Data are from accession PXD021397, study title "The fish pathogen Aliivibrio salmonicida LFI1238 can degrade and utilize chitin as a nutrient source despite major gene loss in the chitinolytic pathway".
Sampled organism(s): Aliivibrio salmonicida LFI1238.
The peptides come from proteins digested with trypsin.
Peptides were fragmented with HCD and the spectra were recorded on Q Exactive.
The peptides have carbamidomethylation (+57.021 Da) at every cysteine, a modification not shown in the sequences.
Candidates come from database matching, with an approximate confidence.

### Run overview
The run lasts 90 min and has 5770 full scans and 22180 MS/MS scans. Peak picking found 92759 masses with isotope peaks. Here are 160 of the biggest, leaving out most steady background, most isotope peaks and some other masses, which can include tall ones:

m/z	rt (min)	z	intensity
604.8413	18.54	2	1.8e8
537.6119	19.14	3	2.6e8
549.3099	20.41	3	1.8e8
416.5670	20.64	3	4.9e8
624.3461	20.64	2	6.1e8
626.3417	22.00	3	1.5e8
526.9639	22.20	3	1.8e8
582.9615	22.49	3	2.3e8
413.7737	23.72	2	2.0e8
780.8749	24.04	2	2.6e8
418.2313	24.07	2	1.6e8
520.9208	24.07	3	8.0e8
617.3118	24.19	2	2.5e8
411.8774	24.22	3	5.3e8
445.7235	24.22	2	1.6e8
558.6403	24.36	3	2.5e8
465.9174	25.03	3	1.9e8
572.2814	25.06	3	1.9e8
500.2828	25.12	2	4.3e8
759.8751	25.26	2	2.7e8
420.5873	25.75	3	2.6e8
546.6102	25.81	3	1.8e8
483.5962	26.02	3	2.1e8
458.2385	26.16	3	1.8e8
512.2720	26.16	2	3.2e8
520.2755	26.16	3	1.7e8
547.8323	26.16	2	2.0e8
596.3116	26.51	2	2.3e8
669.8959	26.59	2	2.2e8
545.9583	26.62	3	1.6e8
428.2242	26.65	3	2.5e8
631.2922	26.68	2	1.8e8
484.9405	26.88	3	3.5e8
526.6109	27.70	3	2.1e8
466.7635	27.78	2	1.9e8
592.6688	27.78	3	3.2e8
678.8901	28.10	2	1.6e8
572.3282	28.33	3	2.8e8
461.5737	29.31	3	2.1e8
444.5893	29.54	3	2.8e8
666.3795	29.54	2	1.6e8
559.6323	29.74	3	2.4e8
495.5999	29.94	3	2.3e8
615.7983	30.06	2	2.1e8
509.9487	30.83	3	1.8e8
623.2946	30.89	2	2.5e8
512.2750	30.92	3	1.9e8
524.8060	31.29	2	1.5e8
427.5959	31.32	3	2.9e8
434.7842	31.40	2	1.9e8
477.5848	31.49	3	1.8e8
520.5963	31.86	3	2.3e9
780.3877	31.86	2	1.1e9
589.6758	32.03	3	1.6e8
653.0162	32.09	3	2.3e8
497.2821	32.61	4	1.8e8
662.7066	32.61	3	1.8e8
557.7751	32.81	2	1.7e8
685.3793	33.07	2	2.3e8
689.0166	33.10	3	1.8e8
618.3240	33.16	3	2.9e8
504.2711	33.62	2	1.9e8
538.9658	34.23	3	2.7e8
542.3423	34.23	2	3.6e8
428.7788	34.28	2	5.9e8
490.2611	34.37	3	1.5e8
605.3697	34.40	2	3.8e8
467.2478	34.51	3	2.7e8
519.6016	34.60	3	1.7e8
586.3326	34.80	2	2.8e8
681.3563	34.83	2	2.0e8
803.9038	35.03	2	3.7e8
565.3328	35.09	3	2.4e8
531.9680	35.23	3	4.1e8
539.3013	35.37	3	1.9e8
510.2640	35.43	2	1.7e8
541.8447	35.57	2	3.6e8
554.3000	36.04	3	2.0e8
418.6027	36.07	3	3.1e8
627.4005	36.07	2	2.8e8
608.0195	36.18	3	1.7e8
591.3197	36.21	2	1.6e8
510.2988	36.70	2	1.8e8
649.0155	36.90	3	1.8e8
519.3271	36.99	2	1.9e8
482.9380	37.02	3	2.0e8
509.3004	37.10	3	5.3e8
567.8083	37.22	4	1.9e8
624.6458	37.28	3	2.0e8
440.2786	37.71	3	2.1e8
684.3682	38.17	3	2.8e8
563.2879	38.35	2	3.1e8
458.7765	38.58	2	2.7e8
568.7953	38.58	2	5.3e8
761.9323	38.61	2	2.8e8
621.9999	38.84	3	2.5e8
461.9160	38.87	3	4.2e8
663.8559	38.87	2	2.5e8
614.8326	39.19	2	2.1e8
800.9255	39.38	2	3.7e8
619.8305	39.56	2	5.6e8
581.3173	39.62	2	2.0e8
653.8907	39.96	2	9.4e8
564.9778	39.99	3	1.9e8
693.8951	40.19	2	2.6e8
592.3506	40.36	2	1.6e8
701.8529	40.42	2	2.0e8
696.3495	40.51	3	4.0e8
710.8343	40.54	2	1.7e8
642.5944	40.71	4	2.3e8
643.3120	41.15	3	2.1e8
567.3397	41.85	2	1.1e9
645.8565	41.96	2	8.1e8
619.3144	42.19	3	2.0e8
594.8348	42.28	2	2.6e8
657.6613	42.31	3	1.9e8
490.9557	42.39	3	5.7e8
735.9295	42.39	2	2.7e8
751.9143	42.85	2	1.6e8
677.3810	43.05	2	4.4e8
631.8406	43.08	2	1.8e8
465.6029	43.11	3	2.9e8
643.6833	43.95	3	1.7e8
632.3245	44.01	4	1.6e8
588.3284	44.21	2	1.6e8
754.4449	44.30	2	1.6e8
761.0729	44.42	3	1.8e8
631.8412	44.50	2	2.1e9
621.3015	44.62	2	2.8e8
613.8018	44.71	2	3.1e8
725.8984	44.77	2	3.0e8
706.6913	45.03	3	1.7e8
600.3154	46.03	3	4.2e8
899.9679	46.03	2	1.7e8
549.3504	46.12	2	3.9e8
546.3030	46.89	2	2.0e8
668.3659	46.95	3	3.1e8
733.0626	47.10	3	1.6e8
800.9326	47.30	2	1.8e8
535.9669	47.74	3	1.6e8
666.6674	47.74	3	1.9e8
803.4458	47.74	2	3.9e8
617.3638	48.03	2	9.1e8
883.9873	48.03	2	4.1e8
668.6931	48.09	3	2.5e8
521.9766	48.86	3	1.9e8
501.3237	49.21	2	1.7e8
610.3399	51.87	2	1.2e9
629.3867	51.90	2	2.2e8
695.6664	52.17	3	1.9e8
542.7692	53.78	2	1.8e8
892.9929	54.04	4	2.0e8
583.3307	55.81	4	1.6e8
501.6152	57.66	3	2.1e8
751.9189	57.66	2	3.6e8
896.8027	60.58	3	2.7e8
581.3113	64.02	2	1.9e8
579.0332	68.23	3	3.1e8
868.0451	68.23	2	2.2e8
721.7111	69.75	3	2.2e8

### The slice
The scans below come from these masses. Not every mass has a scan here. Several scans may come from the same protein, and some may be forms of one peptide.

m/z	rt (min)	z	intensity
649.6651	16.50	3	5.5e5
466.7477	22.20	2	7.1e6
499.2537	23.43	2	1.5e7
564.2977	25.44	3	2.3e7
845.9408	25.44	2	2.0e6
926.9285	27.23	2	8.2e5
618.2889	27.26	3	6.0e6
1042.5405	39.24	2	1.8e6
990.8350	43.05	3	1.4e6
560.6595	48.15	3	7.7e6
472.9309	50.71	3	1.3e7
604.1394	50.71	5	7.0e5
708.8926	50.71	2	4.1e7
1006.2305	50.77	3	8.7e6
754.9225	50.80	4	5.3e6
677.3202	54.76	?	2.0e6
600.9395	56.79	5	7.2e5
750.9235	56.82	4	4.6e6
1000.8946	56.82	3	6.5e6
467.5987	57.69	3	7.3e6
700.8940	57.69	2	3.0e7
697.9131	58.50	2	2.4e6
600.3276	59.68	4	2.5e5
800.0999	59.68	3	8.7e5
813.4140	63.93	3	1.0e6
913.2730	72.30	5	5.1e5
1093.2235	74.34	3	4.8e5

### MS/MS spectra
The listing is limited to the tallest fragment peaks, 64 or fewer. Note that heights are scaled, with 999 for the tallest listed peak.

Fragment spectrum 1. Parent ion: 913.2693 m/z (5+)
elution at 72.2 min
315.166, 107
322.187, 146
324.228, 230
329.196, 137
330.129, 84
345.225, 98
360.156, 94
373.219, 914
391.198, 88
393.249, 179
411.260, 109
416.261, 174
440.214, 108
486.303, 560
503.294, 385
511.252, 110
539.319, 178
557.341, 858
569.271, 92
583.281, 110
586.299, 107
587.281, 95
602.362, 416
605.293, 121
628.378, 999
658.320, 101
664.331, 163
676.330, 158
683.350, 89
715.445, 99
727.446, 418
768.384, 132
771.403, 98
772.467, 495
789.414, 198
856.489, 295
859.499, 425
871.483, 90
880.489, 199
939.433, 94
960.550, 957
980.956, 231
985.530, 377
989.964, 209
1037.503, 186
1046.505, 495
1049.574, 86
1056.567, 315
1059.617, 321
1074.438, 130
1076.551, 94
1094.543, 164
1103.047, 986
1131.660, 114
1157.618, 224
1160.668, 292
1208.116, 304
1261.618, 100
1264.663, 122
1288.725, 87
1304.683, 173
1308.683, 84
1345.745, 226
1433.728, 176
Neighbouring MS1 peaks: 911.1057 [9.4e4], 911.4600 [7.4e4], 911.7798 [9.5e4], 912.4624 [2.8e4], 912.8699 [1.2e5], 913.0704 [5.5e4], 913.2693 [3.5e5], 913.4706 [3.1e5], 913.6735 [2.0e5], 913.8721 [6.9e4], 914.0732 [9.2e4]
Peaks accounted for: none
Top candidate: unidentified

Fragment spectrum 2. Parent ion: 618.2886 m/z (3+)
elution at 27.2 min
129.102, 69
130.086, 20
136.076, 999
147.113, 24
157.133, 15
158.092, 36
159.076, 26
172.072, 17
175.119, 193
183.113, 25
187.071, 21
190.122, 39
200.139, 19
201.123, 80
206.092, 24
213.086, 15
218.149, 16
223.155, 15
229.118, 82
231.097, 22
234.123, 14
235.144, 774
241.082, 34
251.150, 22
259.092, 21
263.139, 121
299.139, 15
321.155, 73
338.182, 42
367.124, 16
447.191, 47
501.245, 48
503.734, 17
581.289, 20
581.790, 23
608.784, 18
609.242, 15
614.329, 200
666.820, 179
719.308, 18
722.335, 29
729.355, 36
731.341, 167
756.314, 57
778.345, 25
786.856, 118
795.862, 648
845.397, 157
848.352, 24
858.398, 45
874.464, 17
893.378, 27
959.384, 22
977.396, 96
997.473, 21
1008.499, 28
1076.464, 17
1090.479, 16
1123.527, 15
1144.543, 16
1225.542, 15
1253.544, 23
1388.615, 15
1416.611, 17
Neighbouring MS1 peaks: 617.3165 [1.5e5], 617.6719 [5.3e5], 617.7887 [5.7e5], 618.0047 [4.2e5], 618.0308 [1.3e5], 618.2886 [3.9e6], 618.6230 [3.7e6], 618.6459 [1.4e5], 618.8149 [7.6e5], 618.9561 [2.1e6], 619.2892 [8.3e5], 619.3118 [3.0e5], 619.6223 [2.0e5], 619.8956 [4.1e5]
Peaks accounted for: 175.12 is y1, 338.18 is y2, 501.25 is y3, 614.33 is y4, 729.36 is y5, 858.40 is y6, 581.29 is y8++, 666.82 is y10++, 731.34 is y11++, 795.86 is y12++, 845.40 is y13++, 263.14 is b2, 158.09 is y1-NH3, 321.16 is y2-NH3, 997.47 is y7-NH3, 1144.54 is y8-NH3, 722.34 is y11-H2O++, 786.86 is y12-H2O++, 235.14 is a2, 159.08 is int(EG-CO), 172.07 is int(GN), 187.07 is int(EG), 201.12 is int(VE-CO), 229.12 is int(VE), 231.10 is int(EE-CO), 241.08 is int(EE-H2O), 259.09 is int(EE), 136.08 is immonium Y, 581.79 is y8++ isotope
Top candidate: YVEEGNFREDLYYR (firm, 99%)
From: Sigma-54 dependent response regulator (flaM, B6EJE0)

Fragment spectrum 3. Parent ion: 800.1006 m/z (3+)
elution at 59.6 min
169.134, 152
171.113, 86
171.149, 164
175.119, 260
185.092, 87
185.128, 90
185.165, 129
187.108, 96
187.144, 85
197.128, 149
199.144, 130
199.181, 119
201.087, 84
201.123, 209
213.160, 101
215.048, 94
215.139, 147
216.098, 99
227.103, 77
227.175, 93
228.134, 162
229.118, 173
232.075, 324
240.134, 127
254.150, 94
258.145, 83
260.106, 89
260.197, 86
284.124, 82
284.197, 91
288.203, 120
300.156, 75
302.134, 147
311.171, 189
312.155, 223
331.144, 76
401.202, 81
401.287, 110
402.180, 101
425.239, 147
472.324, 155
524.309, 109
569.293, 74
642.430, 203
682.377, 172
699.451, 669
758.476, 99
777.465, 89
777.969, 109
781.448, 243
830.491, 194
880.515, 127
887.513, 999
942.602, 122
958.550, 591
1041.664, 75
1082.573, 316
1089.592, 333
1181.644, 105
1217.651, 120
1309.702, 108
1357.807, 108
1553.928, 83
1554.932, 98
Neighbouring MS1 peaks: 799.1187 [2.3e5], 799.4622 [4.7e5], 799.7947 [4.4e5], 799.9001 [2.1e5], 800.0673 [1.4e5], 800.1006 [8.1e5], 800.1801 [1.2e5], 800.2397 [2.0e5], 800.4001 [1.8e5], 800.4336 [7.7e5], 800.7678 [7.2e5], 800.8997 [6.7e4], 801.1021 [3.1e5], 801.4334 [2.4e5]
Peaks accounted for: 175.12 is y1, 288.20 is y2, 401.29 is y3, 472.32 is y4, 642.43 is y6, 699.45 is y7, 830.49 is y8, 887.51 is y9, 958.55 is y10, 1089.59 is y11, 1217.65 is y12, 258.15 is b2, 569.29 is b5, 682.38 is b6, 781.45 is b7, 880.52 is b8, 1082.57 is b10, 1181.64 is b11, 1309.70 is b12, 240.13 is b2-H2O, 169.13 is int(PV-CO), 171.11 is int(GL), 171.15 is int(VV-CO), 185.13 is int(LA), 185.17 is int(IV-CO), 187.11 is int(VS), 197.13 is int(PV), 199.14 is int(VV), 199.18 is int(LL-CO), 201.12 is int(DI-CO), 213.16 is int(IV), 227.10 is int(EP), 227.18 is int(LL), 228.13 is int(VQ), 229.12 is int(DI), 260.11 is int(QM), 284.12 is int(VSD-H2O), 302.13 is int(VSD), 312.16 is int(PVD), 331.14 is int(QMA), 401.20 is int(VVSD), 425.24 is int(PVDI), 524.31 is int(PVDIV)
Top candidate: KEPVDIVVSDVQMAGMGGLALLR (firm, 99%)
From: Sigma-54 dependent response regulator (flaM, B6EJE0)
Another precursor seems to contribute: ACIGIITNPVNTTVAIAAEVLKK, 3+, precursor 799.46. Ions: 232.08 is b2, 402.18 is b4, 758.48 is y7, 942.60 is y9, 1041.66 is y10, 1357.81 is y13, 1553.93 is y15

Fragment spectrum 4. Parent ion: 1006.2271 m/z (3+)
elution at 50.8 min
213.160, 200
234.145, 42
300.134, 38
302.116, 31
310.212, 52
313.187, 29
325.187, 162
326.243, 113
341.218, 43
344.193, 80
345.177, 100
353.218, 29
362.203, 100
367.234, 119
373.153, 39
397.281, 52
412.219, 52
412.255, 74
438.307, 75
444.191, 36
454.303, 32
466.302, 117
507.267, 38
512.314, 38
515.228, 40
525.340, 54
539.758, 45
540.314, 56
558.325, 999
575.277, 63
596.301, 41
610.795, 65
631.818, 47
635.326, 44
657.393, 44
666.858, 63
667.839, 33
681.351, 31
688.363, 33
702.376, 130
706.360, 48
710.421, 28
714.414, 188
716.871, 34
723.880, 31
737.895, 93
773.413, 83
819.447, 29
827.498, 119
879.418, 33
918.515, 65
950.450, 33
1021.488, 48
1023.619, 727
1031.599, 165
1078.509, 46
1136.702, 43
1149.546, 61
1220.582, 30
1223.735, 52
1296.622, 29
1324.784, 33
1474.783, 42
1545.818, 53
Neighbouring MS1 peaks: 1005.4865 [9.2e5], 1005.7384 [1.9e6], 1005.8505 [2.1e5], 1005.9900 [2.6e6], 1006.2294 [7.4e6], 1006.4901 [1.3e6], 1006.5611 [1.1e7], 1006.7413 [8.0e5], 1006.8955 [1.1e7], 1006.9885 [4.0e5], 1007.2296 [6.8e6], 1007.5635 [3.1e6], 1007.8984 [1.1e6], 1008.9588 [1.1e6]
Peaks accounted for: 234.15 is y2, 362.20 is y3, 558.33 is y5, 657.39 is y6, 714.41 is y7, 827.50 is y8, 1023.62 is y10, 512.31 is y10++, 1136.70 is y11, 1223.74 is y12, 1324.78 is y13, 213.16 is b2, 326.24 is b3, 397.28 is b4, 454.30 is b5, 525.34 is b6, 710.42 is b9, 918.52 is b11, 1031.60 is b12, 666.86 is b15++, 702.38 is b16++, 1474.78 is b17, 737.90 is b17++, 1545.82 is b18, 773.41 is b18++, 344.19 is y3-H2O, 345.18 is y3-NH3, 540.31 is y5-H2O, 302.12 is int(PGM(+15.99)), 310.21 is int(IPV), 313.19 is int(IAGA), 325.19 is int(PVQ), 353.22 is int(GVPV), 367.23 is int(PVLG), 373.15 is int(PGM(+15.99)A), 412.22 is int(PVQS), 444.19 is int(PGM(+15.99)AA), 466.30 is int(PVLGV), 515.23 is int(PGM(+15.99)AAA)
Top candidate: VIIAGAGGAAHLPGM(+15.99)AAAFTSIPVLGVPVQSK (firm, 99%)
From: N5-carboxyaminoimidazole ribonucleotide mutase (purE, B6EP27)

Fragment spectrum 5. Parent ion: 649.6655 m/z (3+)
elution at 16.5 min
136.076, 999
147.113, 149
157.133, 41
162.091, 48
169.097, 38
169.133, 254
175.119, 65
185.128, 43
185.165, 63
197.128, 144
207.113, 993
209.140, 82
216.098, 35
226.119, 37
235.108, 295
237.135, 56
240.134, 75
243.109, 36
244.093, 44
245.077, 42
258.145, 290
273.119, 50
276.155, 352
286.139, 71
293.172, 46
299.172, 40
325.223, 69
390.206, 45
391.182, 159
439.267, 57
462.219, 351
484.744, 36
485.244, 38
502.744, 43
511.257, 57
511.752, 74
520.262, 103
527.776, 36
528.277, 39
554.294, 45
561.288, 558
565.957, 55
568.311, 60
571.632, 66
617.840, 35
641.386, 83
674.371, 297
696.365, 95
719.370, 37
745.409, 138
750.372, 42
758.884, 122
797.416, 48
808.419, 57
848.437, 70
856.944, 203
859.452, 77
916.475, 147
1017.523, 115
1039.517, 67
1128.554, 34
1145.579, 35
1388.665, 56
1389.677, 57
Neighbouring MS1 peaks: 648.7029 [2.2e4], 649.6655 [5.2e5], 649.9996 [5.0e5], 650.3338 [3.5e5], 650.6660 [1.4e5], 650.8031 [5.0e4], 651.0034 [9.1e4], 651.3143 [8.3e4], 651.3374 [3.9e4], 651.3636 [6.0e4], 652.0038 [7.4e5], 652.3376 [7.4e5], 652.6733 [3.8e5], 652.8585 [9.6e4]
Peaks accounted for: 147.11 is y1, 276.16 is y2, 391.18 is y3, 462.22 is y4, 561.29 is y5, 674.37 is y6, 745.41 is y7, 859.45 is y8, 916.48 is y9, 1017.52 is y10, 1145.58 is y11, 1388.67 is y13, 758.88 is y14++, 808.42 is y15++, 856.94 is y16++, 571.63 is y16+++, 235.11 is b2, 258.15 is y2-H2O, 1128.55 is y11-NH3, 750.37 is y14-NH3++, 848.44 is y16-NH3++, 207.11 is a2, 157.13 is int(AI-CO), 169.10 is int(AP), 169.13 is int(PV-CO), 185.13 is int(AI), 197.13 is int(PV), 216.10 is int(NE-CO), 243.11 is int(GNA), 244.09 is int(NE), 245.08 is int(DE), 273.12 is int(TGN), 286.14 is int(VAD), 299.17 is int(NAI), 325.22 is int(PVK), 439.27 is int(PVKN), 568.31 is int(PVKNE), 696.37 is int(PVKNEQ), 136.08 is immonium Y, 1389.68 is y13 isotope
Top candidate: YAPVKNEQTGNAIVADEK (firm, 99%)
From: Sigma-54 dependent response regulator (flaM, B6EJE0)

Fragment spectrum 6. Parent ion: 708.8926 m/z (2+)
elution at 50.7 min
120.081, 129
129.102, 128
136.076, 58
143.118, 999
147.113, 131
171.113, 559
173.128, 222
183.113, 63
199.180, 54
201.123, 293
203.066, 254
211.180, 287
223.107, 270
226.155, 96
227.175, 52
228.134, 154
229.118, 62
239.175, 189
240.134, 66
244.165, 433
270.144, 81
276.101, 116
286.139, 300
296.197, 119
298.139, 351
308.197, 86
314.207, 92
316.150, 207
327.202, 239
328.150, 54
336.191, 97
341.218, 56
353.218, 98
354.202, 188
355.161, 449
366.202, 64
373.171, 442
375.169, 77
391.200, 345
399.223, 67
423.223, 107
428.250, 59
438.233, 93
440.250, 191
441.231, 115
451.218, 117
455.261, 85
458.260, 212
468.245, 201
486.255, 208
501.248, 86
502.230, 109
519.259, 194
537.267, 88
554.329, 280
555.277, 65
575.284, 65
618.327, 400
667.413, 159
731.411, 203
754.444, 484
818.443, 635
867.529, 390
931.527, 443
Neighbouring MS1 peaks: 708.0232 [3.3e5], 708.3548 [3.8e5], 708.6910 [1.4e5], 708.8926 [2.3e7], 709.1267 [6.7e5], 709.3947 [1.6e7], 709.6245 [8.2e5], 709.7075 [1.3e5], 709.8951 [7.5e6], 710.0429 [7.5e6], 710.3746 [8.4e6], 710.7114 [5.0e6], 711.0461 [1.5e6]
Peaks accounted for: 147.11 is y1, 244.17 is y2, 391.20 is y3, 519.26 is y4, 618.33 is y5, 731.41 is y6, 818.44 is y7, 931.53 is y8, 171.11 is b2, 286.14 is b3, 373.17 is b4, 486.26 is b5, 129.10 is y1-H2O, 226.16 is y2-H2O, 327.20 is y3-CH4SO, 455.26 is y4-CH4SO, 501.25 is y4-H2O, 502.23 is y4-NH3, 554.33 is y5-CH4SO, 667.41 is y6-CH4SO, 754.44 is y7-CH4SO, 867.53 is y8-CH4SO, 355.16 is b4-H2O, 468.25 is b5-H2O, 143.12 is a2, 458.26 is a5, 173.13 is int(SL-CO), 183.11 is int(SL-H2O), 199.18 is int(LL-CO), 201.12 is int(SL), 203.07 is int(DS), 227.18 is int(LL), 228.13 is int(VQ), 229.12 is int(ID), 276.10 is int(QM(+15.99)), 296.20 is int(SLL-H2O), 298.14 is int(IDS-H2O), 314.21 is int(SLL), 316.15 is int(IDS), 341.22 is int(IVQ), 375.17 is int(VQM(+15.99)), 428.25 is int(SIVQ)
Top candidate: GIDSLLSIVQM(+15.99)PK (firm, 99%)
From: N5-carboxyaminoimidazole ribonucleotide mutase (purE, B6EP27)

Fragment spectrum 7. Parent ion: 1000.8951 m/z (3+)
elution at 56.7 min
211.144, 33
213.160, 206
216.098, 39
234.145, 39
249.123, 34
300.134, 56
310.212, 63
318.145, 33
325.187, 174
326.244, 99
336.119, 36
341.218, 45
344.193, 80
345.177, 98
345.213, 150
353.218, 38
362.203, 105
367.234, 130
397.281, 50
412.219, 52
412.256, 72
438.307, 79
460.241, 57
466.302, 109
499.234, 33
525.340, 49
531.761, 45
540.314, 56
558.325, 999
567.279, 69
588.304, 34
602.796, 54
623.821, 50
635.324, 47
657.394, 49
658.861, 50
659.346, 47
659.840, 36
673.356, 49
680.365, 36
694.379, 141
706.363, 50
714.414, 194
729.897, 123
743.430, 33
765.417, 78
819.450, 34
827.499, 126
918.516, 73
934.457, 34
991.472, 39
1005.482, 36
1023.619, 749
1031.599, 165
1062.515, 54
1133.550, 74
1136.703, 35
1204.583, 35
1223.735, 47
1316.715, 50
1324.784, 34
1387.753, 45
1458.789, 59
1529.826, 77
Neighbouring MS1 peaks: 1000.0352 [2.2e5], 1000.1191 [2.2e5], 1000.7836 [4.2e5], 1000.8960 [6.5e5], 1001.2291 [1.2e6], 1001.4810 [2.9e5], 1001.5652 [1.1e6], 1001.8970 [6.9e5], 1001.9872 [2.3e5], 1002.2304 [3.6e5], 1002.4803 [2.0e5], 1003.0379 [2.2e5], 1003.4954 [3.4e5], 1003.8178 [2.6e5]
Against scan 4, this peptide measures about 16.00 Da lighter. The peaks in common include scan 4's y5, y6, y7, y8, y10, y11, y12 and y13. Shifted by that mass, divided by the ion's charge: scan 4's b15++ to 658.86, b16++ to 694.38, b17 to 1458.79, b17++ to 729.90, b18 to 1529.83.
Peaks accounted for: 234.15 is y2, 362.20 is y3, 558.33 is y5, 657.39 is y6, 714.41 is y7, 827.50 is y8, 1023.62 is y10, 1136.70 is y11, 1223.74 is y12, 1324.78 is y13, 213.16 is b2, 326.24 is b3, 397.28 is b4, 525.34 is b6, 918.52 is b11, 1031.60 is b12, 1316.72 is b15, 658.86 is b15++, 1387.75 is b16, 694.38 is b16++, 1458.79 is b17, 729.90 is b17++, 1529.83 is b18, 765.42 is b18++, 344.19 is y3-H2O, 345.18 is y3-NH3, 540.31 is y5-H2O, 211.14 is int(LP), 216.10 is int(QS), 249.12 is int(FT), 310.21 is int(IPV), 325.19 is int(PVQ), 353.22 is int(GVPV), 367.23 is int(PVLG), 412.22 is int(PVQS), 466.30 is int(PVLGV), 499.23 is int(PGMAAA)
Top candidate: VIIAGAGGAAHLPGMAAAFTSIPVLGVPVQSK (firm, 99%)
From: N5-carboxyaminoimidazole ribonucleotide mutase (purE, B6EP27)

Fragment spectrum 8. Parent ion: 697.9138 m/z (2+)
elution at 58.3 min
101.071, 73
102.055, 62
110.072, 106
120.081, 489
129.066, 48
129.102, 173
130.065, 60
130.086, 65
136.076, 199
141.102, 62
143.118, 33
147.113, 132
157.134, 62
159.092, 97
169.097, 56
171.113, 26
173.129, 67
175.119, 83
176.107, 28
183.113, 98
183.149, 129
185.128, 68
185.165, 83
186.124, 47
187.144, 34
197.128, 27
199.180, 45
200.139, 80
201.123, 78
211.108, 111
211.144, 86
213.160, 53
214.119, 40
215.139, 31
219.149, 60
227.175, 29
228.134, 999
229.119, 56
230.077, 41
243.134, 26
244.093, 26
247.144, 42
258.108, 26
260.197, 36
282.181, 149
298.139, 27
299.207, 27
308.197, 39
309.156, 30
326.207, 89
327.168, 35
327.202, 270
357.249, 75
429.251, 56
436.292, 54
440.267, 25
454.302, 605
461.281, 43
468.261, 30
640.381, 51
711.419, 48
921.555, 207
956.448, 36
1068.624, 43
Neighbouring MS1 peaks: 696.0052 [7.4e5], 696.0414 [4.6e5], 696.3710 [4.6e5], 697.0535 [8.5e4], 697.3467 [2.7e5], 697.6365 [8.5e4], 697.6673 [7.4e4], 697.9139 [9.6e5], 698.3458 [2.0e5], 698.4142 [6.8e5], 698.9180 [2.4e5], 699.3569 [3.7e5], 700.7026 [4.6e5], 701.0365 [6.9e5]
Peaks accounted for: 147.11 is y1, 260.20 is y2, 357.25 is y3, 454.30 is y4, 640.38 is y5, 711.42 is y6, 921.56 is y8, 461.28 is y8++, 1068.62 is y9, 228.13 is b2, 327.20 is b3, 129.10 is y1-H2O, 130.09 is y1-NH3, 436.29 is y4-H2O, 211.11 is b2-NH3, 200.14 is a2, 299.21 is a3, 157.13 is int(IA-CO), 183.15 is int(PI-CO), 185.13 is int(IA), 186.12 is int(NV-CO), 211.14 is int(PI), 214.12 is int(NV), 219.15 is int(VF-CO), 247.14 is int(VF), 282.18 is int(PIA), 308.20 is int(PPL), 429.25 is int(FPIA), 468.26 is int(PIAW), 120.08 is immonium F, 159.09 is immonium W
Top candidate: LNVFPIAWPPLK (firm, 99%)
From: Sigma-54 dependent response regulator (flaM, B6EJE0)

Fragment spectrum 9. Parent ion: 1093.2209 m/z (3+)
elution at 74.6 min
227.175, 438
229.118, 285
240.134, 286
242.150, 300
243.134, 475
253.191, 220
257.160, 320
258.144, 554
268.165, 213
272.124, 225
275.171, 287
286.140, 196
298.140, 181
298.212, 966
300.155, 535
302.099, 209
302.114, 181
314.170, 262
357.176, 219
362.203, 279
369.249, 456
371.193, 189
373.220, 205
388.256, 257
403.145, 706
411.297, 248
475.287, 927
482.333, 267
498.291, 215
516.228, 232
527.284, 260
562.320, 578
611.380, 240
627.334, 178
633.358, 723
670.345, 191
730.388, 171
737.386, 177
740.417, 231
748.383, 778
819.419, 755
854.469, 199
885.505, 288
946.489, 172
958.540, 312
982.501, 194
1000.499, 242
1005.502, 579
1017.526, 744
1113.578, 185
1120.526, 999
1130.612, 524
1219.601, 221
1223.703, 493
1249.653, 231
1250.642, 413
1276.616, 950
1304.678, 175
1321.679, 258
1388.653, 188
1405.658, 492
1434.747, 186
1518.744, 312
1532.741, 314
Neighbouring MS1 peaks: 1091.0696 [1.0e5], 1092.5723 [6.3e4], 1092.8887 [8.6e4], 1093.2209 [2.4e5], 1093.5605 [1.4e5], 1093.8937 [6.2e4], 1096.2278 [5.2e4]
Peaks accounted for: 275.17 is y2, 388.26 is y3, 475.29 is y4, 562.32 is y5, 633.36 is y6, 748.38 is y7, 819.42 is y8, 1005.50 is y9, 1120.53 is y10, 1219.60 is y11, 1276.62 is y12, 1405.66 is y13, 1518.74 is y14, 298.21 is b3, 411.30 is b4, 482.33 is b5, 611.38 is b6, 740.42 is b7, 854.47 is b8, 1017.53 is b9, 1130.61 is b10, 1532.74 is b14, 257.16 is y2-H2O, 258.14 is y2-NH3, 1000.50 is b9-NH3, 1113.58 is b10-NH3, 227.18 is int(LI), 229.12 is int(DI), 242.15 is int(LQ), 243.13 is int(LE), 272.12 is int(GVD), 286.14 is int(EGV), 300.16 is int(LEG), 302.10 is int(ADD), 302.11 is int(DW), 314.17 is int(LAE), 403.15 is int(TADD)
Top candidate: ALILAEENYITADDILLEGVDWADASSLQK selected as M+1 (firm, 99%)
From: Sigma-54 dependent response regulator (flaM, B6EJE0)

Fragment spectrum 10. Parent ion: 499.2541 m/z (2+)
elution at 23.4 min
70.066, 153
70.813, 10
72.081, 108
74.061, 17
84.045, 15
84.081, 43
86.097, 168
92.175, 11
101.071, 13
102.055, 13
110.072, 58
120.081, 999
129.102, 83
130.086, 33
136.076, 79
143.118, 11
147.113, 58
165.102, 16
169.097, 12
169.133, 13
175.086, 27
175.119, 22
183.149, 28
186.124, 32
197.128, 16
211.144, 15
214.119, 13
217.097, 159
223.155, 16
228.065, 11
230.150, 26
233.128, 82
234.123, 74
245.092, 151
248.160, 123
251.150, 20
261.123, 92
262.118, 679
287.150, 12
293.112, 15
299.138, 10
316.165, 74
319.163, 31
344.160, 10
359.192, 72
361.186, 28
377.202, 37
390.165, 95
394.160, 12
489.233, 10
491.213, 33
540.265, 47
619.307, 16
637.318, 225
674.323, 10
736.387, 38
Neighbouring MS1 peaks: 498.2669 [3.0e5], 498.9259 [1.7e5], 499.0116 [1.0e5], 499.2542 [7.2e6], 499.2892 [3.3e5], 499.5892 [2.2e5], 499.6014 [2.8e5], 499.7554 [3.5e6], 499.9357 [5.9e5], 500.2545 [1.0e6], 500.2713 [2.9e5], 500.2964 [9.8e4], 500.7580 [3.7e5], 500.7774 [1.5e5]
Peaks accounted for: 147.11 is y1, 248.16 is y2, 377.20 is y3, 540.27 is y4, 637.32 is y5, 319.16 is y5++, 736.39 is y6, 262.12 is b2, 361.19 is b3, 129.10 is y1-H2O, 130.09 is y1-NH3, 230.15 is y2-H2O, 359.19 is y3-H2O, 619.31 is y5-H2O, 245.09 is b2-NH3, 344.16 is b3-NH3, 234.12 is a2, 169.13 is int(VP-CO), 186.12 is int(NV-CO), 197.13 is int(VP), 214.12 is int(NV), 233.13 is int(PY-CO), 261.12 is int(PY), 293.11 is int(YE), 390.17 is int(PYE), 394.16 is int(YET), 489.23 is int(VPYE), 491.21 is int(PYET), 70.07 is immonium P, 72.08 is immonium V, 74.06 is immonium T, 84.05 is immonium E-H2O, 84.08 is immonium K-NH3, 102.06 is immonium E, 120.08 is immonium F, 136.08 is immonium Y
Top candidate: FNVPYETK (firm, 99%)
From: N5-carboxyaminoimidazole ribonucleotide mutase (purE, B6EP27)

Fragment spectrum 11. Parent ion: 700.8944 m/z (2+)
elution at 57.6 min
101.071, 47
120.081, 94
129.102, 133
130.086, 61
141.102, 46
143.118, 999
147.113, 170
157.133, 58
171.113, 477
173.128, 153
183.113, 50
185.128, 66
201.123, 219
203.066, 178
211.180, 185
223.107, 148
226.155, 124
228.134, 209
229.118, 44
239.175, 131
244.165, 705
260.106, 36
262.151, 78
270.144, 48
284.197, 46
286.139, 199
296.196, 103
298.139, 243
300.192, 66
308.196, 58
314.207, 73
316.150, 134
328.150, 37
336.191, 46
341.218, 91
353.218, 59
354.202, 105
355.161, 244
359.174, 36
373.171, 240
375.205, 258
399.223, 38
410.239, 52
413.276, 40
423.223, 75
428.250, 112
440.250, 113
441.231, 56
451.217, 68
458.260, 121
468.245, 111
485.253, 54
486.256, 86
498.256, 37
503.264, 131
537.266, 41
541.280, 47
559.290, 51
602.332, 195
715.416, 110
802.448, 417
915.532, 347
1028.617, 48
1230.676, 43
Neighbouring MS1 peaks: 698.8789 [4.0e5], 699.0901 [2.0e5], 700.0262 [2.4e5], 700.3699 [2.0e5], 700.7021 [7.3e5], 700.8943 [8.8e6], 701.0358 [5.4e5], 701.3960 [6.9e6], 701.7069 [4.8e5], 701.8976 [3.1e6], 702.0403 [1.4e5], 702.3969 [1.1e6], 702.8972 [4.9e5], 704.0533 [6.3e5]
Relative to scan 6, this peptide measures about 16.00 Da lighter. Recurring here: scan 6's b2, b3, b4, b5, y1 and y2. Shifted by that mass: scan 6's y3 to 375.21, y4 to 503.26, y5 to 602.33, y6 to 715.42, y7 to 802.45.
Peaks accounted for: 147.11 is y1, 244.17 is y2, 375.21 is y3, 503.26 is y4, 602.33 is y5, 715.42 is y6, 802.45 is y7, 915.53 is y8, 1028.62 is y9, 1230.68 is y11, 171.11 is b2, 286.14 is b3, 373.17 is b4, 486.26 is b5, 129.10 is y1-H2O, 130.09 is y1-NH3, 226.16 is y2-H2O, 485.25 is y4-H2O, 355.16 is b4-H2O, 468.25 is b5-H2O, 143.12 is a2, 458.26 is a5, 173.13 is int(SL-CO), 183.11 is int(SL-H2O), 201.12 is int(SL), 203.07 is int(DS), 228.13 is int(VQ), 229.12 is int(ID), 260.11 is int(QM), 296.20 is int(SLL-H2O), 298.14 is int(IDS-H2O), 300.19 is int(SIV), 314.21 is int(SLL), 316.15 is int(IDS), 341.22 is int(IVQ), 359.17 is int(VQM), 413.28 is int(LSIV), 428.25 is int(SIVQ), 101.07 is immonium Q
Top candidate: GIDSLLSIVQMPK (firm, 99%)
From: N5-carboxyaminoimidazole ribonucleotide mutase (purE, B6EP27)

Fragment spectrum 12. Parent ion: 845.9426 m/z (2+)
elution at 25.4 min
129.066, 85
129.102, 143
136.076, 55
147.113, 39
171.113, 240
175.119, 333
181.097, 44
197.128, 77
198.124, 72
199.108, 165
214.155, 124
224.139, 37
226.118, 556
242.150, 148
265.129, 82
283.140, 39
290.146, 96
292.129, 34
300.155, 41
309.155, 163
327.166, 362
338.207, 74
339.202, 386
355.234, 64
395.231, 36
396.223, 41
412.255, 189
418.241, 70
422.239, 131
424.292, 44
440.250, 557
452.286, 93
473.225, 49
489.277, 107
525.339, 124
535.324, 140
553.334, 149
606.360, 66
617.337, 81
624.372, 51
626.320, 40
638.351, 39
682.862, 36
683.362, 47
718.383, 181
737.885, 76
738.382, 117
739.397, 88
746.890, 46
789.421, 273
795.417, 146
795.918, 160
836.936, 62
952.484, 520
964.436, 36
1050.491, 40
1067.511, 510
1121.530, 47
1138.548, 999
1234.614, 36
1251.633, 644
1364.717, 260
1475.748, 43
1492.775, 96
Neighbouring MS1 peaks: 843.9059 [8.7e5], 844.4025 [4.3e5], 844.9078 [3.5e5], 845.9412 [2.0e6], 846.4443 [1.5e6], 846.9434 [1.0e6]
Peaks accounted for: 175.12 is y1, 290.15 is y2, 418.24 is y3, 489.28 is y4, 617.34 is y5, 718.38 is y6, 789.42 is y7, 952.48 is y8, 1067.51 is y9, 1138.55 is y10, 1251.63 is y11, 626.32 is y11++, 1364.72 is y12, 682.86 is y12++, 1492.78 is y13, 746.89 is y13++, 795.42 is y14++, 199.11 is b2, 327.17 is b3, 440.25 is b4, 553.33 is b5, 624.37 is b6, 739.40 is b7, 1050.49 is y9-NH3, 1121.53 is y10-NH3, 1234.61 is y11-NH3, 1475.75 is y13-NH3, 737.89 is y13-H2O++, 738.38 is y13-NH3++, 181.10 is b2-H2O, 309.16 is b3-H2O, 422.24 is b4-H2O, 535.32 is b5-H2O, 606.36 is b6-H2O, 171.11 is a2, 412.26 is a4, 525.34 is a5, 836.94 is p-H2O++, 198.12 is int(PQ-CO), 214.16 is int(QL-CO), 226.12 is int(PQ), 242.15 is int(QL), 300.16 is int(LAD), 339.20 is int(PQL), 355.23 is int(QLL), 452.29 is int(PQLL), 638.35 is int(PQLLAD), 136.08 is immonium Y, 683.36 is y12++ isotope, 795.92 is y14++ isotope
Top candidate: TPQLLADYATQAKDR (firm, 99%)
From: N5-carboxyaminoimidazole ribonucleotide mutase (purE, B6EP27)

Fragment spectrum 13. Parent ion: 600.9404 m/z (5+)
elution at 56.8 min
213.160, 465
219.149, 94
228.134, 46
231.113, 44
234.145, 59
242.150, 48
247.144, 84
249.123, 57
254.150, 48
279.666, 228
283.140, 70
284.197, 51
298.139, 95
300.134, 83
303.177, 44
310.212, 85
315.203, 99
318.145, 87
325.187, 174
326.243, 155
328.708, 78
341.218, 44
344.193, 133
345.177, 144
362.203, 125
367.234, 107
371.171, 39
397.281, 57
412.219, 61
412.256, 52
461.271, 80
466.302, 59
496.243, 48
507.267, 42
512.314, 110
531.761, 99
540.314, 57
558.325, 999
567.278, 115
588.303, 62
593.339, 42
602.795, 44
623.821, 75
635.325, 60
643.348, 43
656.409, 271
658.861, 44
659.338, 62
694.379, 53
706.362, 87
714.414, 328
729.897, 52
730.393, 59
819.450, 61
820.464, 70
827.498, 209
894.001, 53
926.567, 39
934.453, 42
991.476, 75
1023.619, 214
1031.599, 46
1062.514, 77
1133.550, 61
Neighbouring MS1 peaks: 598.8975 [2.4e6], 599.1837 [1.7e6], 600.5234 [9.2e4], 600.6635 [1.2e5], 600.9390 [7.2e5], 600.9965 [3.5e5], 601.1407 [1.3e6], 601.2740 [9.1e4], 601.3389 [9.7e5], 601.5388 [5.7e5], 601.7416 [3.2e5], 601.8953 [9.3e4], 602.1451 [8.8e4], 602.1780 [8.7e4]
The same neutral mass as scan 7, at another charge and at about the same time. The peaks in common include that scan's b16++, b17++, y2, y3, y5, y7, y8 and y10.
Peaks accounted for: 234.15 is y2, 362.20 is y3, 461.27 is y4, 558.33 is y5, 279.67 is y5++, 714.41 is y7, 827.50 is y8, 926.57 is y9, 1023.62 is y10, 512.31 is y10++, 213.16 is b2, 326.24 is b3, 397.28 is b4, 1031.60 is b12, 593.34 is b14++, 658.86 is b15++, 694.38 is b16++, 729.90 is b17++, 344.19 is y3-H2O, 345.18 is y3-NH3, 540.31 is y5-H2O, 228.13 is int(VQ), 231.11 is int(FT-H2O), 242.15 is int(IAG), 249.12 is int(FT), 254.15 is int(GVP), 310.21 is int(IPV), 325.19 is int(PVQ), 367.23 is int(PVLG), 412.22 is int(PVQS), 466.30 is int(PVLGV), 730.39 is b17++ isotope
Top candidate: VIIAGAGGAAHLPGMAAAFTSIPVLGVPVQSK (firm, 99%)
From: N5-carboxyaminoimidazole ribonucleotide mutase (purE, B6EP27)

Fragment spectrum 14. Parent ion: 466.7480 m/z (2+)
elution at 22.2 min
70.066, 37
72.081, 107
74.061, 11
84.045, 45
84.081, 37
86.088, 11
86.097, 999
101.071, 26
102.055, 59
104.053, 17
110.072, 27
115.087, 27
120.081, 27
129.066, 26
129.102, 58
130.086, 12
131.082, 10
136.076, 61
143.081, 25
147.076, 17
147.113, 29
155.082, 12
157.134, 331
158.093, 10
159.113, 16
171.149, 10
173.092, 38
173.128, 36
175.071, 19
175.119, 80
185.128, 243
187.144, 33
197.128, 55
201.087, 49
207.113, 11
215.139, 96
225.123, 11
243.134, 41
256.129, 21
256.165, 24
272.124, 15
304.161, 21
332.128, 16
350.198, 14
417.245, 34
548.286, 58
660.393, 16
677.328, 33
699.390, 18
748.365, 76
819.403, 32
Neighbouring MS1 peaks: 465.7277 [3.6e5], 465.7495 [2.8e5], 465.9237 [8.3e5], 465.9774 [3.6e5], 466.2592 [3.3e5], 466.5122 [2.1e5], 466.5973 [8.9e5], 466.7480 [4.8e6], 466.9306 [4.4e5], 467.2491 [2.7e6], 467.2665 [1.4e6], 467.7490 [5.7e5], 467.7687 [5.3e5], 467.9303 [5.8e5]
Peaks accounted for: 175.12 is y1, 304.16 is y2, 417.25 is y3, 548.29 is y4, 677.33 is y5, 748.37 is y6, 819.40 is y7, 185.13 is b2, 256.17 is b3, 158.09 is y1-NH3, 157.13 is a2, 115.09 is int(AA-CO), 143.08 is int(AA), 173.09 is int(AE-CO), 201.09 is int(AE), 215.14 is int(LE-CO), 225.12 is int(LE-H2O), 243.13 is int(LE), 272.12 is int(AAE), 332.13 is int(AEM), 84.05 is immonium E-H2O, 86.10 is immonium L/I, 102.06 is immonium E, 104.05 is immonium M
Top candidate: LAAEMLER (firm, 99%)
From: N5-carboxyaminoimidazole ribonucleotide mutase (purE, B6EP27)

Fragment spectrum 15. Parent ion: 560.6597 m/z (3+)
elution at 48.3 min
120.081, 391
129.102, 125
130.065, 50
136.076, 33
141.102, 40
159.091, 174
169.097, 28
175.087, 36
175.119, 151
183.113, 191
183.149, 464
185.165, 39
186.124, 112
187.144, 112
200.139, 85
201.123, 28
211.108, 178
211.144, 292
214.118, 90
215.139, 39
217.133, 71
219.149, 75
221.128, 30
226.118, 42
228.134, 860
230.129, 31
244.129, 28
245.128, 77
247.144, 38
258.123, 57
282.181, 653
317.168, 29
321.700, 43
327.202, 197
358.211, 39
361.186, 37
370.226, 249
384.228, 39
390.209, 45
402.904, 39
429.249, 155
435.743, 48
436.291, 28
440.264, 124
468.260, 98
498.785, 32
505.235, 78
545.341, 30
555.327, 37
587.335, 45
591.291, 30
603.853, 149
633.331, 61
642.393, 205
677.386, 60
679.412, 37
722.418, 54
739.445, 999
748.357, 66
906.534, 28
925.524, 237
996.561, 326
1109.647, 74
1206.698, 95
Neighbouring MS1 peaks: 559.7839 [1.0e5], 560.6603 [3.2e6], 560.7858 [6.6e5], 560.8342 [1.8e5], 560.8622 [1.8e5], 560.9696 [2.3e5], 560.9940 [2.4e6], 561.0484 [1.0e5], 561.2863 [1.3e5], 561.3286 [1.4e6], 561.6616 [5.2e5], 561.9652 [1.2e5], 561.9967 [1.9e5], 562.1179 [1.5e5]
Compared with scan 8, the neutral mass is about 285.14 Da heavier. Recurring here: scan 8's b2 and b3. Moved by the same mass: scan 8's y2 to 545.34 (y4 here), y3 to 642.39 (y5 here), y4 to 739.45 (y6 here), y5 to 925.52 (y7 here), y6 to 996.56 (y8 here).
Peaks accounted for: 175.12 is y1, 545.34 is y4, 642.39 is y5, 321.70 is y5++, 739.45 is y6, 370.23 is y6++, 925.52 is y7, 996.56 is y8, 498.79 is y8++, 1109.65 is y9, 555.33 is y9++, 1206.70 is y10, 603.85 is y10++, 677.39 is y11++, 228.13 is b2, 327.20 is b3, 722.42 is y6-NH3, 211.11 is b2-NH3, 200.14 is a2, 183.15 is int(PI-CO), 186.12 is int(NV-CO), 211.14 is int(PI), 214.12 is int(NV), 217.13 is int(FP-CO), 219.15 is int(VF-CO), 230.13 is int(AW-CO), 245.13 is int(FP), 247.14 is int(VF), 258.12 is int(AW), 282.18 is int(PIA), 358.21 is int(FPI), 361.19 is int(NVF), 429.25 is int(FPIA), 436.29 is int(PPLK), 468.26 is int(PIAW), 120.08 is immonium F, 159.09 is immonium W
Top candidate: LNVFPIAWPPLKER (firm, 99%)
From: Sigma-54 dependent response regulator (flaM, B6EJE0)

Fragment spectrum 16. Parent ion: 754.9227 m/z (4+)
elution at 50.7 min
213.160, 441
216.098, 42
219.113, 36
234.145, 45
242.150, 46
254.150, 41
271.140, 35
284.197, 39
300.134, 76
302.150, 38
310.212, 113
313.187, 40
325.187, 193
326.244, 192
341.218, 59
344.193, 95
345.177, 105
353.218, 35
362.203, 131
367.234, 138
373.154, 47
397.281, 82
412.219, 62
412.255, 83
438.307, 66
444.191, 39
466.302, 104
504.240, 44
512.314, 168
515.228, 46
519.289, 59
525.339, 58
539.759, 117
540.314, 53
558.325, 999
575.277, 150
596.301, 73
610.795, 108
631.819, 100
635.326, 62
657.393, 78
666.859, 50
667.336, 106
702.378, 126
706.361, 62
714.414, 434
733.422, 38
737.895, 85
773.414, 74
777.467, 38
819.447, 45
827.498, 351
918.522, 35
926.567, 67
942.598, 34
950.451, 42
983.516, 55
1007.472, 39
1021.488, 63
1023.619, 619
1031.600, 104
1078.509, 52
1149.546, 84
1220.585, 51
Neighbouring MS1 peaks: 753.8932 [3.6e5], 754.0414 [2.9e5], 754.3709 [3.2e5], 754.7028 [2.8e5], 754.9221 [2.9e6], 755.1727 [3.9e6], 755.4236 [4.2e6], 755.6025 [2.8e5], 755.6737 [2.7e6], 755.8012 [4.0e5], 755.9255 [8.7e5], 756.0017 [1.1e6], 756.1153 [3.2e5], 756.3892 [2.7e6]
Same neutral mass as scan 4, in a different charge state and at about the same time. Recurring here: that scan's y2, y3, y5, y6, y7, y8, y10 and y10++.
Peaks accounted for: 234.15 is y2, 362.20 is y3, 558.33 is y5, 657.39 is y6, 714.41 is y7, 827.50 is y8, 926.57 is y9, 1023.62 is y10, 512.31 is y10++, 213.16 is b2, 326.24 is b3, 397.28 is b4, 525.34 is b6, 918.52 is b11, 1031.60 is b12, 666.86 is b15++, 702.38 is b16++, 737.90 is b17++, 773.41 is b18++, 344.19 is y3-H2O, 345.18 is y3-NH3, 540.31 is y5-H2O, 216.10 is int(QS), 219.11 is int(AF), 242.15 is int(IAG), 254.15 is int(GVP), 310.21 is int(IPV), 313.19 is int(IAGA), 325.19 is int(PVQ), 353.22 is int(GVPV), 367.23 is int(PVLG), 373.15 is int(PGM(+15.99)A), 412.22 is int(PVQS), 444.19 is int(PGM(+15.99)AA), 466.30 is int(PVLGV), 515.23 is int(PGM(+15.99)AAA)
Top candidate: VIIAGAGGAAHLPGM(+15.99)AAAFTSIPVLGVPVQSK (firm, 99%)
From: N5-carboxyaminoimidazole ribonucleotide mutase (purE, B6EP27)

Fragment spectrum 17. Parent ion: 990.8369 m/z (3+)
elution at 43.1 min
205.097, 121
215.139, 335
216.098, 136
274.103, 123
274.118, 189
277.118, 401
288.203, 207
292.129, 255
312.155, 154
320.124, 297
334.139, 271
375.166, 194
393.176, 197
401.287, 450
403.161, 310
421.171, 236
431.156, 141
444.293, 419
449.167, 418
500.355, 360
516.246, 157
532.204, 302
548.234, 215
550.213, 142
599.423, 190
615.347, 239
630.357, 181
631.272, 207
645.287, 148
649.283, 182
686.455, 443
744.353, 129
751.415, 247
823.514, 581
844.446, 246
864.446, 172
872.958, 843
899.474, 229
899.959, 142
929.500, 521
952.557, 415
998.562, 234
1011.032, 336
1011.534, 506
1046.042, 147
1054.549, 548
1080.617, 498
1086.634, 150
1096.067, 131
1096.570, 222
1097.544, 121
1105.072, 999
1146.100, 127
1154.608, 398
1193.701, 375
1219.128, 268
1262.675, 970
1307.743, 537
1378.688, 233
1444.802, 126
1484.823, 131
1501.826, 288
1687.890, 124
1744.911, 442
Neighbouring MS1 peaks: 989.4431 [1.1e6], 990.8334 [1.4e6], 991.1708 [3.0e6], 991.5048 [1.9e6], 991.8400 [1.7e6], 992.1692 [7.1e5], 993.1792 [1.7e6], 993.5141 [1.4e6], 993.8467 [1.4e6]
Peaks accounted for: none
Top candidate: not identified

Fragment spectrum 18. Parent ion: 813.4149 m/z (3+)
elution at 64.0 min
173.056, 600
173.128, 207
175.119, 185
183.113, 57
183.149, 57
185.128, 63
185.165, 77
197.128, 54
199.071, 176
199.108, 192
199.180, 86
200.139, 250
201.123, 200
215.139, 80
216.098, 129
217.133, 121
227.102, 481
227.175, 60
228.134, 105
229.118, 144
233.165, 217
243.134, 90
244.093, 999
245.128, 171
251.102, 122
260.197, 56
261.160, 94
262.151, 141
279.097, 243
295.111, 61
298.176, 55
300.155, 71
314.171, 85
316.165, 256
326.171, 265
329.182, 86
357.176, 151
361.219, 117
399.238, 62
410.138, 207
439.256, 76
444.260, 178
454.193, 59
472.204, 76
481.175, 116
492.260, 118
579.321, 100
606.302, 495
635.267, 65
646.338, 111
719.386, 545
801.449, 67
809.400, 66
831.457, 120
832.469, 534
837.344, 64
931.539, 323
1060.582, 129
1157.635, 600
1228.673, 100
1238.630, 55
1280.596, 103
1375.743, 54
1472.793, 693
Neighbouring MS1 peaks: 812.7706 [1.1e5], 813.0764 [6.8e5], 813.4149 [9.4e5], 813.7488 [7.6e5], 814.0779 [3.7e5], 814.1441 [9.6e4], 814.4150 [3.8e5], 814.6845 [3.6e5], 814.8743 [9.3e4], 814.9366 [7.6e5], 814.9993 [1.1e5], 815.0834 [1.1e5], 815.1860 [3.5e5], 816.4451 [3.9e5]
Peaks accounted for: 175.12 is y1, 262.15 is y2, 361.22 is y3, 492.26 is y4, 606.30 is y5, 719.39 is y6, 832.47 is y7, 931.54 is y8, 1060.58 is y9, 1157.64 is y10, 579.32 is y10++, 1228.67 is y11, 1375.74 is y12, 1472.79 is y13, 173.06 is b2, 244.09 is b3, 357.18 is b4, 472.20 is b5, 635.27 is b6, 837.34 is b8, 1280.60 is b12, 454.19 is b5-H2O, 216.10 is a3, 329.18 is a4, 185.13 is int(AI), 199.11 is int(PE-CO), 199.18 is int(LL-CO), 200.14 is int(AK), 201.12 is int(ID-CO), 217.13 is int(PF-CO), 227.10 is int(PE), 227.18 is int(LL), 228.13 is int(LN), 229.12 is int(ID), 245.13 is int(PF), 251.10 is int(DY-CO), 279.10 is int(DY), 295.11 is int(YM), 300.16 is int(AID), 316.17 is int(PFA), 326.17 is int(PEV), 410.14 is int(DYM), 439.26 is int(PEVL), 444.26 is int(AKPF), 481.18 is int(DYMA)
Top candidate: DGAIDYMAKPFAPEVLLNMVSR selected as M+1 (firm, 99%)
From: Sigma-54 dependent response regulator (flaM, B6EJE0)

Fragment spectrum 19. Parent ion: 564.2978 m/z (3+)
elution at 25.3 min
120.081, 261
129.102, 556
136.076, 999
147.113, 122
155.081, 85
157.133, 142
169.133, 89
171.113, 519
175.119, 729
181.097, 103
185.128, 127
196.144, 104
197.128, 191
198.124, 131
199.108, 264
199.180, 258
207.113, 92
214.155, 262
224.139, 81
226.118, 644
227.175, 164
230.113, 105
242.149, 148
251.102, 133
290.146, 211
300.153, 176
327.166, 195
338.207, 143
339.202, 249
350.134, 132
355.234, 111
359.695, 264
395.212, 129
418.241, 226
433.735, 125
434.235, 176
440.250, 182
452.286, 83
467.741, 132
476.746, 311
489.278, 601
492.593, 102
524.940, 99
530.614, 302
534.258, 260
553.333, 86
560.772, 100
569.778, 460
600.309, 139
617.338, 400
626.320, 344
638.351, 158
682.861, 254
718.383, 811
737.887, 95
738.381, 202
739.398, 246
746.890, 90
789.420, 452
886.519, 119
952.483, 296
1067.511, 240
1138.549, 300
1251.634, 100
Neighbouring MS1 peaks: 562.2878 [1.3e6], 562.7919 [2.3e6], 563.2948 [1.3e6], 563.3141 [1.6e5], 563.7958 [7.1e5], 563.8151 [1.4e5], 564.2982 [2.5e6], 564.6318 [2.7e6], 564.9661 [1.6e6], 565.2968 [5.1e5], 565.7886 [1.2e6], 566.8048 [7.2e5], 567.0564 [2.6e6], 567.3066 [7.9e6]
Same neutral mass as scan 12, in a different charge state and at about the same time. The peaks in common include scan 12's y7, y8, y9, y10, y11, y11++, y12++ and y13++.
Peaks accounted for: 175.12 is y1, 290.15 is y2, 418.24 is y3, 489.28 is y4, 617.34 is y5, 718.38 is y6, 359.70 is y6++, 789.42 is y7, 395.21 is y7++, 952.48 is y8, 476.75 is y8++, 1067.51 is y9, 534.26 is y9++, 1138.55 is y10, 569.78 is y10++, 1251.63 is y11, 626.32 is y11++, 682.86 is y12++, 746.89 is y13++, 530.61 is y14+++, 199.11 is b2, 327.17 is b3, 440.25 is b4, 553.33 is b5, 739.40 is b7, 600.31 is y5-NH3, 467.74 is y8-H2O++, 560.77 is y10-H2O++, 737.89 is y13-H2O++, 738.38 is y13-NH3++, 181.10 is b2-H2O, 171.11 is a2, 157.13 is int(LA-CO), 185.13 is int(LA), 198.12 is int(PQ-CO), 199.18 is int(LL-CO), 214.16 is int(QL-CO), 226.12 is int(PQ), 227.18 is int(LL), 230.11 is int(TQ), 242.15 is int(QL), 300.15 is int(LAD), 339.20 is int(PQL), 350.13 is int(ADY), 355.23 is int(QLL), 452.29 is int(PQLL), 638.35 is int(PQLLAD), 136.08 is immonium Y
Top candidate: TPQLLADYATQAKDR (firm, 99%)
From: N5-carboxyaminoimidazole ribonucleotide mutase (purE, B6EP27)

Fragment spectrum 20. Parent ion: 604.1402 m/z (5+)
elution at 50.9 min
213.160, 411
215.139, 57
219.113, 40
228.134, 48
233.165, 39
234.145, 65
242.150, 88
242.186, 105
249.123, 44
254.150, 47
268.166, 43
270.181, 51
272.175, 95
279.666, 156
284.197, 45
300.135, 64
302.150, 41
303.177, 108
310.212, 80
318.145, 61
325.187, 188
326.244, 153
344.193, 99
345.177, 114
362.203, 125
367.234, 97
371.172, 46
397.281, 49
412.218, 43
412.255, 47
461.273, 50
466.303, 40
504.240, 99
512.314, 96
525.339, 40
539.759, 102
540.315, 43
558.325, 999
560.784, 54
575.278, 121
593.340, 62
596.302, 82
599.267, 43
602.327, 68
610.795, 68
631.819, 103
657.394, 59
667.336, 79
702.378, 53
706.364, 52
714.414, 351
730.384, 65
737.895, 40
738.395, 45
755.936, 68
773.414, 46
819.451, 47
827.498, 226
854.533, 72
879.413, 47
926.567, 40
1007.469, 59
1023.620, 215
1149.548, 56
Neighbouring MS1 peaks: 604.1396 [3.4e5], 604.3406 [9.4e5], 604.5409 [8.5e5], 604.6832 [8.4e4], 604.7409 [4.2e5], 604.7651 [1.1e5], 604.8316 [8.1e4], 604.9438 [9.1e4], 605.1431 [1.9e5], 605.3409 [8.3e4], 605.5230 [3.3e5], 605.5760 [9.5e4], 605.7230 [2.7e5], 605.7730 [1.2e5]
The same neutral mass as scan 16, in a different charge state and at about the same time. Shared peaks include that scan's y3, y5, y6, y7, y8, y9, y10 and y10++.
Peaks accounted for: 234.15 is y2, 362.20 is y3, 461.27 is y4, 558.33 is y5, 279.67 is y5++, 657.39 is y6, 714.41 is y7, 827.50 is y8, 926.57 is y9, 1023.62 is y10, 512.31 is y10++, 213.16 is b2, 326.24 is b3, 397.28 is b4, 525.34 is b6, 593.34 is b14++, 702.38 is b16++, 737.90 is b17++, 773.41 is b18++, 344.19 is y3-H2O, 345.18 is y3-NH3, 540.32 is y5-H2O, 219.11 is int(AF), 228.13 is int(VQ), 242.15 is int(IAG), 249.12 is int(FT), 254.15 is int(GVP), 268.17 is int(LPG), 270.18 is int(VLG), 310.21 is int(IPV), 325.19 is int(PVQ), 367.23 is int(PVLG), 412.22 is int(PVQS), 466.30 is int(PVLGV), 738.40 is b17++ isotope
Top candidate: VIIAGAGGAAHLPGM(+15.99)AAAFTSIPVLGVPVQSK (firm, 99%)
From: N5-carboxyaminoimidazole ribonucleotide mutase (purE, B6EP27)

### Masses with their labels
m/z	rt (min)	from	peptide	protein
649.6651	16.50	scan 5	YAPVKNEQTGNAIVADEK	flaM
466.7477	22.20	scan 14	LAAEMLER	purE
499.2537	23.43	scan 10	FNVPYETK	purE
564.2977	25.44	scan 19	TPQLLADYATQAKDR	purE
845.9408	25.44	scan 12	TPQLLADYATQAKDR	purE
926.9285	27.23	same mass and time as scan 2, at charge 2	YVEEGNFREDLYYR	flaM
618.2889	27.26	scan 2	YVEEGNFREDLYYR	flaM
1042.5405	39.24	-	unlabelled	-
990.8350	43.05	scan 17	unlabelled	-
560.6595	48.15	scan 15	LNVFPIAWPPLKER	flaM
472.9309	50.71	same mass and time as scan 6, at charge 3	GIDSLLSIVQM(+15.99)PK	purE
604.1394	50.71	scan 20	VIIAGAGGAAHLPGM(+15.99)AAAFTSIPVLGVPVQSK	purE
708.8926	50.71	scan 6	GIDSLLSIVQM(+15.99)PK	purE
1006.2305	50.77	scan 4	VIIAGAGGAAHLPGM(+15.99)AAAFTSIPVLGVPVQSK	purE
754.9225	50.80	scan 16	VIIAGAGGAAHLPGM(+15.99)AAAFTSIPVLGVPVQSK	purE
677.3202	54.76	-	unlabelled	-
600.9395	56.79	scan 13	VIIAGAGGAAHLPGMAAAFTSIPVLGVPVQSK	purE
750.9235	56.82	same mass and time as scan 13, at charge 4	VIIAGAGGAAHLPGMAAAFTSIPVLGVPVQSK	purE
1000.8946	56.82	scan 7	VIIAGAGGAAHLPGMAAAFTSIPVLGVPVQSK	purE
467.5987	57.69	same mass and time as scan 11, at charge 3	GIDSLLSIVQMPK	purE
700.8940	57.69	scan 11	GIDSLLSIVQMPK	purE
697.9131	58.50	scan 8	LNVFPIAWPPLK	flaM
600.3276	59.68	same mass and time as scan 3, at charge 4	KEPVDIVVSDVQMAGMGGLALLR	flaM
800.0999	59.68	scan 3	KEPVDIVVSDVQMAGMGGLALLR	flaM
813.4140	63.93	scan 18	DGAIDYMAKPFAPEVLLNMVSR selected as M+1	flaM
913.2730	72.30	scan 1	unlabelled	-
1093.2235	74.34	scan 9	ALILAEENYITADDILLEGVDWADASSLQK selected as M+1	flaM

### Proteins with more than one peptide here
- Scans 2, 3, 5, 8, 9, 15 and 18: 7 peptides of Sigma-54 dependent response regulator (flaM, B6EJE0). These scans cover residues 45-67, 96-135, 276-303 and 356-385 of its 478 residues.
- Scans 4, 6, 7, 10, 11, 12, 13, 14, 16, 19 and 20: 5 peptides of N5-carboxyaminoimidazole ribonucleotide mutase (purE, B6EP27). These scans cover residues 35-50, 57-71, 75-106 and 110-122 of its 178 residues.